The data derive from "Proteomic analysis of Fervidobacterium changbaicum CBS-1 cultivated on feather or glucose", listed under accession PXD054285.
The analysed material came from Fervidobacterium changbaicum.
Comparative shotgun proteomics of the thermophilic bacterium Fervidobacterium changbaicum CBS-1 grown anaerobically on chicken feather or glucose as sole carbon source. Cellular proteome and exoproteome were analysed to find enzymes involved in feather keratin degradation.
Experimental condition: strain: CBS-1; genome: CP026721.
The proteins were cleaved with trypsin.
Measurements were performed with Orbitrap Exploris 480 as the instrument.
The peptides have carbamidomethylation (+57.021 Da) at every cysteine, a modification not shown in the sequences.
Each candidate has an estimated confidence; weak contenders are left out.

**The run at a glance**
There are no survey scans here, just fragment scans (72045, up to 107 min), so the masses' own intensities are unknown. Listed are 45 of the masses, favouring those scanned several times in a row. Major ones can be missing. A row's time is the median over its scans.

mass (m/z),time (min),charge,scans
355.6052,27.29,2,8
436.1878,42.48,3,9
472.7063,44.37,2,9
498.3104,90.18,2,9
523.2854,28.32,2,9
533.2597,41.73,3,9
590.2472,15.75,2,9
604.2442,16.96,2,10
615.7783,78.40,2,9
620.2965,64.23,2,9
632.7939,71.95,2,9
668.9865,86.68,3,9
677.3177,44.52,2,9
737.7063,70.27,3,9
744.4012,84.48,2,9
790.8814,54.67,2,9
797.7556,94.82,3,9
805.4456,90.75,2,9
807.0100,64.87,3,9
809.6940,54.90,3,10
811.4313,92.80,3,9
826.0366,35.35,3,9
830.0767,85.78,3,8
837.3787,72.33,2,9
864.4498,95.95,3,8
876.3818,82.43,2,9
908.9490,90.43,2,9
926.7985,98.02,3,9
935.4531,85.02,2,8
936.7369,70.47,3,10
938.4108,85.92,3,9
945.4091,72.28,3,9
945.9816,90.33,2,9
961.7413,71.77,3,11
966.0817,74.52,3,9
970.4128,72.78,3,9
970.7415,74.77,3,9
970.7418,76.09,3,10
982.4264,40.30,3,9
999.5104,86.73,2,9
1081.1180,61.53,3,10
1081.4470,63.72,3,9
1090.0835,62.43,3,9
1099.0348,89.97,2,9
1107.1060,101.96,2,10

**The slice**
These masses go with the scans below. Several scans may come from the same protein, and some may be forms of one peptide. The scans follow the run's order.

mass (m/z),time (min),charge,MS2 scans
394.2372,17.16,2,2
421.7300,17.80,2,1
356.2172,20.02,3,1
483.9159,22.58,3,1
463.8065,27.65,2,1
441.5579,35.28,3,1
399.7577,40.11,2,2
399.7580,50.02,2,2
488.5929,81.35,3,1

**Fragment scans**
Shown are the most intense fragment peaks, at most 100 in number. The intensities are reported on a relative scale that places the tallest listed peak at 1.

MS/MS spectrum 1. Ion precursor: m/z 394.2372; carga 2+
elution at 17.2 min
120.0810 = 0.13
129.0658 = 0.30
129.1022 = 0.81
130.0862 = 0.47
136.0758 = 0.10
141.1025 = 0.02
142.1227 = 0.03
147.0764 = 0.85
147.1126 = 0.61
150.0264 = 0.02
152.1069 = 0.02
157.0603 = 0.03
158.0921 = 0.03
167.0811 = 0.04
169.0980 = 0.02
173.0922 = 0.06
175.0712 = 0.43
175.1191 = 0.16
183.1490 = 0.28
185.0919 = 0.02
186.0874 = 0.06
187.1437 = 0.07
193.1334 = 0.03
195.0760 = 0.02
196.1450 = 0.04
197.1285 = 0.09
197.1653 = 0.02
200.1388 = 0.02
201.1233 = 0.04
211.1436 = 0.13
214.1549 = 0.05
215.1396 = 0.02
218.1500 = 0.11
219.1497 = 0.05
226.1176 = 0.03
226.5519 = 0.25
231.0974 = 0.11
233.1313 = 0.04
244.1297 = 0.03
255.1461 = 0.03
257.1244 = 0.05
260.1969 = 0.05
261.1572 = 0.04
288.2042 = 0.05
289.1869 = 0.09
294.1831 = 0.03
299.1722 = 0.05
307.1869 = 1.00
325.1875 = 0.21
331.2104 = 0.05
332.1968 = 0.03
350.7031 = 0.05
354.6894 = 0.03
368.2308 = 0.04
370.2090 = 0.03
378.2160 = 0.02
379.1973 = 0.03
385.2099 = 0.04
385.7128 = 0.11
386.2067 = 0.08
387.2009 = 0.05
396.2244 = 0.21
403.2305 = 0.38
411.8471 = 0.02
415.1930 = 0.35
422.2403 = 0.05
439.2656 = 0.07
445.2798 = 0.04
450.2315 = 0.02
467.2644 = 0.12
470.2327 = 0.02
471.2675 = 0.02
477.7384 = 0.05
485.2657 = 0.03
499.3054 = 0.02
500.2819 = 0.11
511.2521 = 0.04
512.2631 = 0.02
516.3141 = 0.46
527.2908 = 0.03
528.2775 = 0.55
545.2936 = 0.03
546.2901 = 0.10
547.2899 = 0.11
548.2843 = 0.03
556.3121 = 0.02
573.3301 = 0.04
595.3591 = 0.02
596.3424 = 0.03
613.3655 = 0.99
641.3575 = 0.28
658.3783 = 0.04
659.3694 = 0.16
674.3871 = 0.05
Possible peptides: {"LTQLANK": "85%"}
Source protein: NADH-dependent alcohol dehydrogenase (CBS1_07345, A0ABX5QTG6)
Fragment matches: {"y1-H2O+": 129.1022, "y1-NH3+": 130.0862, "y1+": 147.1126, "a2+": 187.1437, "b2-H2O+": 197.1285, "b2+": 215.1396, "y2-NH3+": 244.1297, "y2+": 261.1572, "b3-H2O+": 325.1875, "y3+": 332.1968, "y4+": 445.2798, "y5-NH3+": 556.3121, "y5+": 573.3301, "a6+": 613.3655, "b6+": 641.3575, "y6+": 674.3871}

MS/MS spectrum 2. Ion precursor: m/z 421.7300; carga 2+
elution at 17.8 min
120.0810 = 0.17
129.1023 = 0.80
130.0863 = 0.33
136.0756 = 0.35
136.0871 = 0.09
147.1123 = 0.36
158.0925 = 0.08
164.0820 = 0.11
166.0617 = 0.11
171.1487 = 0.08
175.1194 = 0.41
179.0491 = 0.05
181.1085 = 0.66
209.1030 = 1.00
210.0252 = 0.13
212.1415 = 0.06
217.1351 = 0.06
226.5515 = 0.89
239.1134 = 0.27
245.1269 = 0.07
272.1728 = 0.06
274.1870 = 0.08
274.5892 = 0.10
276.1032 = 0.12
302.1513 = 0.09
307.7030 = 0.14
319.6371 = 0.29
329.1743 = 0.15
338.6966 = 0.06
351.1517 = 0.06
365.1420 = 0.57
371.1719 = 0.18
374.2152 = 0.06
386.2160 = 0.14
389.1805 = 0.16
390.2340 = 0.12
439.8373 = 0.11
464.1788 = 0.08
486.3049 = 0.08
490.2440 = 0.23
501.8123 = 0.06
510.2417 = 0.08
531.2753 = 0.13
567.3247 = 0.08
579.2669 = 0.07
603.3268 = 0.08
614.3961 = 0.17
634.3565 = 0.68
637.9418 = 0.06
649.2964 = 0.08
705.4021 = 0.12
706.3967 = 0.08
Possible peptides: {"HAPFGSVK": "85%"}
Source protein: NADH-dependent alcohol dehydrogenase (CBS1_07345, A0ABX5QTG6)
Fragment matches: {"Imm-F": 120.0810, "y1-H2O+": 129.1023, "y1-NH3+": 130.0863, "y1+": 147.1123, "a2+": 181.1085, "b2+": 209.1030, "PFG internal": 302.1513, "PFGS internal": 389.1805, "y4+": 390.2340, "b5+": 510.2417, "b6-H2O+": 579.2669, "y6+": 634.3565, "y7+": 705.4021}

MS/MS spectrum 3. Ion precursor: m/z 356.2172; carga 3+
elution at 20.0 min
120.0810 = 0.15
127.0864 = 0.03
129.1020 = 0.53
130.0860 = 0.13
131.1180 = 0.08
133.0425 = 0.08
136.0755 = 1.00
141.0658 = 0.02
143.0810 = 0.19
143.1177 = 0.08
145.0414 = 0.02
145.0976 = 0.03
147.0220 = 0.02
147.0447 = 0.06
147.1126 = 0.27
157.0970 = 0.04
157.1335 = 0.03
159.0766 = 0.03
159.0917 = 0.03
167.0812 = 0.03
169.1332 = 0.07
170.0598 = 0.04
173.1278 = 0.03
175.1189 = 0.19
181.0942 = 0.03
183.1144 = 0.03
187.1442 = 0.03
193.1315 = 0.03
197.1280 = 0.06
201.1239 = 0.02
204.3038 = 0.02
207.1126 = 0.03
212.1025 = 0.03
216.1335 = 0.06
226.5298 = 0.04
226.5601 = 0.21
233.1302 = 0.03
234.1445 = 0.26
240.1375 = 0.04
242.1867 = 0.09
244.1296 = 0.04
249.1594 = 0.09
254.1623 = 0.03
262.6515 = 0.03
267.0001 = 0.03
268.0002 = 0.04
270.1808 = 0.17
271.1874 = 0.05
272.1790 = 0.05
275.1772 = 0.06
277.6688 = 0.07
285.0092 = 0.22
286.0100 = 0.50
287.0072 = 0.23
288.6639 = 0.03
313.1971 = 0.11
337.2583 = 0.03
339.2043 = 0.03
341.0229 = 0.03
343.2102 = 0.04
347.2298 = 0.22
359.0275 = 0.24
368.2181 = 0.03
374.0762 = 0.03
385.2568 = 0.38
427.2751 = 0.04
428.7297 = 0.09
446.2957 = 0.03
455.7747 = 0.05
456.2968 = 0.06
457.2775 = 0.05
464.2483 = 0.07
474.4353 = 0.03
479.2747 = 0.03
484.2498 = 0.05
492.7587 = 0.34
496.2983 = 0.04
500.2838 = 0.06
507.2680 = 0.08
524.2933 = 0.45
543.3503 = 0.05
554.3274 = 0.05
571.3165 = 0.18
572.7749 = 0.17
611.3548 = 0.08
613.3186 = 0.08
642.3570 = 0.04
Possible peptides: {"GVRPNPVLSK": "99%"}
Source protein: NADH-dependent alcohol dehydrogenase (CBS1_07345, A0ABX5QTG6)
Fragment matches: {"a2+": 129.1020, "y1-NH3+": 130.0860, "y1+": 147.1126, "b2+": 157.0970, "y2-H2O+": 216.1335, "y2+": 234.1445, "b5++": 262.6515, "y5++": 272.1790, "b3+": 313.1971, "y3+": 347.2298, "y4+": 446.2957, "y8++": 455.7747, "y9-H2O++": 496.2983, "b5-NH3+": 507.2680, "b5+": 524.2933, "y5+": 543.3503}

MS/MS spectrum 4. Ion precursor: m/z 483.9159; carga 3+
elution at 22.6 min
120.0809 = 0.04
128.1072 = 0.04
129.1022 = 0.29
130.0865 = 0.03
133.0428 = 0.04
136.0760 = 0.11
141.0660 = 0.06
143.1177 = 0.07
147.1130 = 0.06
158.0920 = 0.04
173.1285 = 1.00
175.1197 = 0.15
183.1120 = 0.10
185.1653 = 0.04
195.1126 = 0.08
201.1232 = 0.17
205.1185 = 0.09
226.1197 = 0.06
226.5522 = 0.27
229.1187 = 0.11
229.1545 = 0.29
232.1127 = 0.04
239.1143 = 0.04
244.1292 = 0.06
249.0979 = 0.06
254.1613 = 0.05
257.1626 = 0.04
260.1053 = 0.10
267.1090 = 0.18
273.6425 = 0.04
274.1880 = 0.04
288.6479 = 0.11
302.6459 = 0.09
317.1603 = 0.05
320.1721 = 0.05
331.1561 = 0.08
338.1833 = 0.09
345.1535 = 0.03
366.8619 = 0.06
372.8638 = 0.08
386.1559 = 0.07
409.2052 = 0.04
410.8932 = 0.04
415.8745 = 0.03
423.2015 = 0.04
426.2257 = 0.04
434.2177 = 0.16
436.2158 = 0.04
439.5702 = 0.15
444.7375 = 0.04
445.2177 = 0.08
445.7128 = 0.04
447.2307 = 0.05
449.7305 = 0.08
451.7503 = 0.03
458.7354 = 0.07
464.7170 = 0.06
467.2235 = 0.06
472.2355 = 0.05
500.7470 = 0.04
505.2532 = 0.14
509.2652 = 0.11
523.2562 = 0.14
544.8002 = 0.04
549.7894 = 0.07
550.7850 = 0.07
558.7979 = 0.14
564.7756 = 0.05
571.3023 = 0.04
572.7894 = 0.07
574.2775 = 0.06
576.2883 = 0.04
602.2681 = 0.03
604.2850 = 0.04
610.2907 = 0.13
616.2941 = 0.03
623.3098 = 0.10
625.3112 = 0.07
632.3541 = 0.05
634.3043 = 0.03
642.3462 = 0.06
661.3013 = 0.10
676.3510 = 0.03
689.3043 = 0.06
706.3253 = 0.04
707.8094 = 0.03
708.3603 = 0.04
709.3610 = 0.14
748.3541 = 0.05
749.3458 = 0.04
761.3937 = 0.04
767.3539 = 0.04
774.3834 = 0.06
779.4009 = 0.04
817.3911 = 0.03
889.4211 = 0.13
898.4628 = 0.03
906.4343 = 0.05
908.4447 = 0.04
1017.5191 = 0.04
Possible peptides: {"SLHEHGIDKVEVS": "99%"}
Source protein: NADH-dependent alcohol dehydrogenase (CBS1_07345, A0ABX5QTG6)
Fragment matches: {"a2+": 173.1285, "b2-H2O+": 183.1120, "b2+": 201.1232, "y2+": 205.1185, "b5++": 302.6459, "b3-H2O+": 320.1721, "b6++": 331.1561, "b3+": 338.1833, "HGID internal": 423.2015, "b8++": 445.2177, "b4+": 467.2235, "b9-NH3++": 500.7470, "b9++": 509.2652, "b10-H2O++": 549.7894, "b10++": 558.7979, "a5+": 576.2883, "b5+": 604.2850, "b11++": 623.3098, "y11++": 625.3112, "b6+": 661.3013, "y6+": 676.3510, "b7+": 774.3834, "b8+": 889.4211, "b9+": 1017.5191}

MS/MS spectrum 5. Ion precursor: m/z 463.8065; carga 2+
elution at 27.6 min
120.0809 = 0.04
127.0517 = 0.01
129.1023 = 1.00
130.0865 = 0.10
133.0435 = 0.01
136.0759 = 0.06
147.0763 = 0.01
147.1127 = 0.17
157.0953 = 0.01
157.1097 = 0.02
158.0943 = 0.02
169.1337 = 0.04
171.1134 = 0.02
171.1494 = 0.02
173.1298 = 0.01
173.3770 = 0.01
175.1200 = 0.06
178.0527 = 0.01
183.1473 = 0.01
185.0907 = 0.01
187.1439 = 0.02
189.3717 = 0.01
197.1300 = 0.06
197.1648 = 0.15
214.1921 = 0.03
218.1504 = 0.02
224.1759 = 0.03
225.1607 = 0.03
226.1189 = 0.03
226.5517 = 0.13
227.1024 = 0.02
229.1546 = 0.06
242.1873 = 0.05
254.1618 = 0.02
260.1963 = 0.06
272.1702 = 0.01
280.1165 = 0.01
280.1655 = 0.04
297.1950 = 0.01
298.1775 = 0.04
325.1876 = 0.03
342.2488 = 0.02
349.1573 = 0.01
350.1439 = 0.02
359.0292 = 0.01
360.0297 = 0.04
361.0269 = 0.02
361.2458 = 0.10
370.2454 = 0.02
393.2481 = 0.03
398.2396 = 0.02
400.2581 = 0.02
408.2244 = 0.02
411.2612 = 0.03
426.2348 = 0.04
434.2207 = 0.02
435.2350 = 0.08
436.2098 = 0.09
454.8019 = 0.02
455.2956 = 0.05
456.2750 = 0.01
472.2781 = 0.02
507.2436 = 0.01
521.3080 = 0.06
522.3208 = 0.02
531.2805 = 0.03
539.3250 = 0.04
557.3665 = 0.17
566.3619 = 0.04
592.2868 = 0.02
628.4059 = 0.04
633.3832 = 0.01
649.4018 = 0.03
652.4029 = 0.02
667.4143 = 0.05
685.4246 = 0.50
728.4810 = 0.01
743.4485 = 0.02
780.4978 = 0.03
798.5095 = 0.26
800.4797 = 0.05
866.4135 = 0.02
Possible peptides: {"KIGAPVTLK": "99%"}
Source protein: NADH-dependent alcohol dehydrogenase (CBS1_07345, A0ABX5QTG6)
Fragment matches: {"y1-H2O+": 129.1023, "y1-NH3+": 130.0865, "y1+": 147.1127, "a2+": 214.1921, "b2-H2O+": 224.1759, "b2-NH3+": 225.1607, "GAP internal": 226.1189, "b2+": 242.1873, "y2+": 260.1963, "PVT-H2O internal": 280.1655, "PVT internal": 298.1775, "GAPV internal": 325.1876, "a4+": 342.2488, "y3+": 361.2458, "b4+": 370.2454, "PVTL internal": 411.2612, "precursor-H2O++": 454.8019, "precursor-NH3++": 455.2956, "y5+": 557.3665, "b6+": 566.3619, "y6+": 628.4059, "b7-H2O+": 649.4018, "b7+": 667.4143, "y7+": 685.4246, "b8+": 780.4978, "y8+": 798.5095}

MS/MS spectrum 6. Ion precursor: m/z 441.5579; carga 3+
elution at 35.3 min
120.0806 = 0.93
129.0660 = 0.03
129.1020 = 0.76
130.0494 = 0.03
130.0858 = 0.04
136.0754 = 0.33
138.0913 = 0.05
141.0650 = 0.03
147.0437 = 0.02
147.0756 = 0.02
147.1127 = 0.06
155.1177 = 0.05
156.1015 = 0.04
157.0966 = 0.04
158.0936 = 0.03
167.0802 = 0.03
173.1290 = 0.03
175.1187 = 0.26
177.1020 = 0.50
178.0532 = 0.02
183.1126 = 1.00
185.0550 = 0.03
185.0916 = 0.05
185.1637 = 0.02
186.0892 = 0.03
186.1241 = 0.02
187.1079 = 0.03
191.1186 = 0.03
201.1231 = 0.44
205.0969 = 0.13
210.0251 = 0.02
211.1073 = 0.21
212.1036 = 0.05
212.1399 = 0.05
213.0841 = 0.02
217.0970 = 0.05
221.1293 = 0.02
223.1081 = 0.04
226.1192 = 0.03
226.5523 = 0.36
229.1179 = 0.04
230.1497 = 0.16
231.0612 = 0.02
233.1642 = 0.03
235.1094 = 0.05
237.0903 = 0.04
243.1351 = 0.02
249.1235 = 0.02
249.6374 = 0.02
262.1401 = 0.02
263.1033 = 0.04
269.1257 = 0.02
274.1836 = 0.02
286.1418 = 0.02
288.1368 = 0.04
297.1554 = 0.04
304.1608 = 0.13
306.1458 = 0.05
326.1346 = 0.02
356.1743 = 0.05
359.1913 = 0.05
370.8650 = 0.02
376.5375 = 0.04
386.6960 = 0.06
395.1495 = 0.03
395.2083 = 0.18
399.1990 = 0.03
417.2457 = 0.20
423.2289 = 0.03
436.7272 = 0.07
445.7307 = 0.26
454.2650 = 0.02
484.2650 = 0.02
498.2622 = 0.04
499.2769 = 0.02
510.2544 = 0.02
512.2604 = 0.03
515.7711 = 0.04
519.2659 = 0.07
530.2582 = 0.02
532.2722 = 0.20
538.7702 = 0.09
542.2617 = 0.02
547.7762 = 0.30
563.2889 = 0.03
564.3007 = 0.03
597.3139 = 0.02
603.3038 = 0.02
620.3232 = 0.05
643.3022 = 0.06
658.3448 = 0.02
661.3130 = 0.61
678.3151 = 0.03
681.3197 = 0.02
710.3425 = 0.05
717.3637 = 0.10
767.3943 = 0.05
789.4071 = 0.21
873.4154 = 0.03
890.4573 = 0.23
Possible peptides: {"EVGFTKEDIER": "99%"}
Source protein: NADH-dependent alcohol dehydrogenase (CBS1_07345, A0ABX5QTG6)
Fragment matches: {"Imm-F": 120.0806, "VG-CO internal": 129.1020, "VG internal": 157.0966, "y1-NH3+": 158.0936, "y1+": 175.1187, "GF-CO internal": 177.1020, "a2+": 201.1231, "GF internal": 205.0969, "b2-H2O+": 211.1073, "TK-H2O internal": 212.1399, "FT-CO internal": 221.1293, "b2+": 229.1179, "TK internal": 230.1497, "IE internal": 243.1351, "FT internal": 249.1235, "b3+": 286.1418, "y2+": 304.1608, "GFT internal": 306.1458, "TKE internal": 359.1913, "y6-NH3++": 386.6960, "y6++": 395.2083, "y3+": 417.2457, "y7-H2O++": 436.7272, "y7++": 445.7307, "b9++": 510.2544, "y8++": 519.2659, "y4+": 532.2722, "y9-H2O++": 538.7702, "y9++": 547.7762, "y10++": 597.3139, "y5-H2O+": 643.3022, "y5+": 661.3130, "y6+": 789.4071, "y7+": 890.4573}

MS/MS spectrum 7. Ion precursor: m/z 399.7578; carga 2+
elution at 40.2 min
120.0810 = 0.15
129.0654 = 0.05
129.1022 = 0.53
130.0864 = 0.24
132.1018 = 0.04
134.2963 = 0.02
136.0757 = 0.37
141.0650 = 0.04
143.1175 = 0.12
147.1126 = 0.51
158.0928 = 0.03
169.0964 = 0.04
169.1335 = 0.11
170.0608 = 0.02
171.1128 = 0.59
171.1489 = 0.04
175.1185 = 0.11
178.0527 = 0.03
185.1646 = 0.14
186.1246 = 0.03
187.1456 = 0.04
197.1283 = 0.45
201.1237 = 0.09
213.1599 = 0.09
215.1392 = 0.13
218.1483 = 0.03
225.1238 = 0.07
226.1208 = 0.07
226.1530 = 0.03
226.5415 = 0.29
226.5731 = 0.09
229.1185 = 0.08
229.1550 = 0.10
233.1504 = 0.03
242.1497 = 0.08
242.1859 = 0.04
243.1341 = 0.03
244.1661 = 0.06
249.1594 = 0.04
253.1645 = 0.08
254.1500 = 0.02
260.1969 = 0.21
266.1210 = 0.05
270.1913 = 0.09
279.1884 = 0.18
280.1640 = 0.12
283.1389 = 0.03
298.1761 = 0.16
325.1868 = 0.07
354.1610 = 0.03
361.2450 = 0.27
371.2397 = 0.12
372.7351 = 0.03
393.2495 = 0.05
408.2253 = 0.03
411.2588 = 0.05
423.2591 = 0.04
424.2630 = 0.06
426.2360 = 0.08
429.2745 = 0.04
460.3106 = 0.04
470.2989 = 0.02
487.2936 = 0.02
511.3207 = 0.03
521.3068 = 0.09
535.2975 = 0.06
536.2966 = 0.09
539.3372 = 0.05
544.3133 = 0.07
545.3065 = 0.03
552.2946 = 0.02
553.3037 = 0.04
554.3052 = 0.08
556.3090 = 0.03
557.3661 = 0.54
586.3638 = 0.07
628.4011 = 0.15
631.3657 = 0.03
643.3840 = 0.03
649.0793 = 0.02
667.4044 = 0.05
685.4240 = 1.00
Compared with scan 5, the neutral mass is about 128.10 Da lighter. The peaks in common include scan 5's y1+, y2+, y3+, y5+, y6+ and y7+. Moved by the same mass: that scan's b4+ to 242.1497 (b3+ here).
Possible peptides: {"IGAPVTLK": "99%"}
Source protein: NADH-dependent alcohol dehydrogenase (CBS1_07345, A0ABX5QTG6)
Fragment matches: {"GA internal": 129.0654, "y1-H2O+": 129.1022, "y1-NH3+": 130.0864, "a2+": 143.1175, "y1+": 147.1126, "AP internal": 169.0964, "PV-CO internal": 169.1335, "b2+": 171.1128, "TL-CO internal": 187.1456, "PV internal": 197.1283, "VT internal": 201.1237, "TL internal": 215.1392, "GAP internal": 226.1208, "b3+": 242.1497, "y2-H2O+": 242.1859, "y2+": 260.1969, "y5++": 279.1884, "PVT-H2O internal": 280.1640, "PVT internal": 298.1761, "GAPV internal": 325.1868, "y3+": 361.2450, "PVTL internal": 411.2588, "y4+": 460.3106, "b6-H2O+": 521.3068, "y5+": 557.3661, "y6+": 628.4011, "y7+": 685.4240}

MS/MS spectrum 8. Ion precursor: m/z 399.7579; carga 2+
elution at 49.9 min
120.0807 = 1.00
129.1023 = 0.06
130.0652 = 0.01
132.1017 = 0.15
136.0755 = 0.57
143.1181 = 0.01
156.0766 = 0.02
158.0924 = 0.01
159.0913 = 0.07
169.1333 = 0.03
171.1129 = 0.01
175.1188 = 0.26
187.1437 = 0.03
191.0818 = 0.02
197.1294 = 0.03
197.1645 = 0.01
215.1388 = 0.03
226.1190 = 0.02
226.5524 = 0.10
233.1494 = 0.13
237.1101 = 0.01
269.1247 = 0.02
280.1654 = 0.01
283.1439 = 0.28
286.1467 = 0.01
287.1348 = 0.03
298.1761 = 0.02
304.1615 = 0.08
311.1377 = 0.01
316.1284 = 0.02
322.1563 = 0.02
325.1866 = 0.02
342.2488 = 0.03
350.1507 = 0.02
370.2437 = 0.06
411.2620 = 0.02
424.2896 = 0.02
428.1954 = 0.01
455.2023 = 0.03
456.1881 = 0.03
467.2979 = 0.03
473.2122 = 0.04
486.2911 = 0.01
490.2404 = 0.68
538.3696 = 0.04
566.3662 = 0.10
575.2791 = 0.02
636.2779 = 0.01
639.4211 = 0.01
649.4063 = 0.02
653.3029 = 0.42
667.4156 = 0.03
Relative to scan 5, the neutral mass is about 128.10 Da lighter. Recurring here: scan 5's b4+, b6+ and b7+. Moved by the same mass: that scan's y2+ to 132.1017 (y1+ here), y3+ to 233.1494 (y2+ here).
Possible peptides: {"KIGAPVTL": "65%"}
Source protein: NADH-dependent alcohol dehydrogenase (CBS1_07345, A0ABX5QTG6), if the peptide is right
Fragment matches: {"y1+": 132.1017, "y2-H2O+": 215.1388, "y2+": 233.1494, "a4+": 342.2488, "b4+": 370.2437, "y4-H2O+": 411.2620, "b5+": 467.2979, "a6+": 538.3696, "b6+": 566.3662, "a7+": 639.4211, "b7-H2O+": 649.4063, "b7+": 667.4156}

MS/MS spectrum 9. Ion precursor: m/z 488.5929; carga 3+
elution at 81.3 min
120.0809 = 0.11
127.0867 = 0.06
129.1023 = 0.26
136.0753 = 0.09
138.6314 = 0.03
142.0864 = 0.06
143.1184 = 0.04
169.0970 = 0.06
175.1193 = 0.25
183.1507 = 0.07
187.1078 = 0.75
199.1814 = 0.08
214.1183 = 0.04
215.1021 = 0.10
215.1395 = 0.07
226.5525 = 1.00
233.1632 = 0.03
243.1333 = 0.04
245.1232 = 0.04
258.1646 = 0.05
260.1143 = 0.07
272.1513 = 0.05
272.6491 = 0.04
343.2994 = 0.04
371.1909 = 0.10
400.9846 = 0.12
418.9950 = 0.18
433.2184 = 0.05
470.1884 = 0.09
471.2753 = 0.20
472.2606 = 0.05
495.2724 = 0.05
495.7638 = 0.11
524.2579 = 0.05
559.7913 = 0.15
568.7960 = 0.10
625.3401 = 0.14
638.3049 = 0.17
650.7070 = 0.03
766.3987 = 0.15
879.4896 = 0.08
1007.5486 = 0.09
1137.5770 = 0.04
Possible peptides: {"DVIEQLKNWYR": "99%"}
Source protein: NADH-dependent alcohol dehydrogenase (CBS1_07345, A0ABX5QTG6)
Fragment matches: {"Imm-Y": 136.0753, "y1+": 175.1193, "a2+": 187.1078, "b2+": 215.1021, "IE-CO internal": 215.1395, "IE internal": 243.1333, "IEQ internal": 371.1909, "y7-NH3++": 495.7638, "y3+": 524.2579, "y8-H2O++": 559.7913, "y8++": 568.7960, "y9++": 625.3401, "y4+": 638.3049, "y5+": 766.3987, "y6+": 879.4896, "y7+": 1007.5486}

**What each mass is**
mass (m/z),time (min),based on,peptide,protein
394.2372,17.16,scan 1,LTQLANK,NADH-dependent alcohol dehydrogenase (A0ABX5QTG6)
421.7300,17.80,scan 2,HAPFGSVK,NADH-dependent alcohol dehydrogenase (A0ABX5QTG6)
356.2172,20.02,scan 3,GVRPNPVLSK,NADH-dependent alcohol dehydrogenase (A0ABX5QTG6)
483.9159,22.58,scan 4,SLHEHGIDKVEVS,NADH-dependent alcohol dehydrogenase (A0ABX5QTG6)
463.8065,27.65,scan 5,KIGAPVTLK,NADH-dependent alcohol dehydrogenase (A0ABX5QTG6)
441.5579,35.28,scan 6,EVGFTKEDIER,NADH-dependent alcohol dehydrogenase (A0ABX5QTG6)
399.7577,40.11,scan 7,IGAPVTLK,NADH-dependent alcohol dehydrogenase (A0ABX5QTG6)
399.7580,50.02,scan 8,KIGAPVTL (uncertain),"NADH-dependent alcohol dehydrogenase (A0ABX5QTG6), if the peptide is right"
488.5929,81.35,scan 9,DVIEQLKNWYR,NADH-dependent alcohol dehydrogenase (A0ABX5QTG6)

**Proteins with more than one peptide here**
- Scans 1, 2, 3, 4, 5, 6, 7 and 9: 8 peptides of NADH-dependent alcohol dehydrogenase (CBS1_07345, A0ABX5QTG6). These scans cover residues 55-77 and 324-369 of its 385 residues. Scan 8 may belong here too.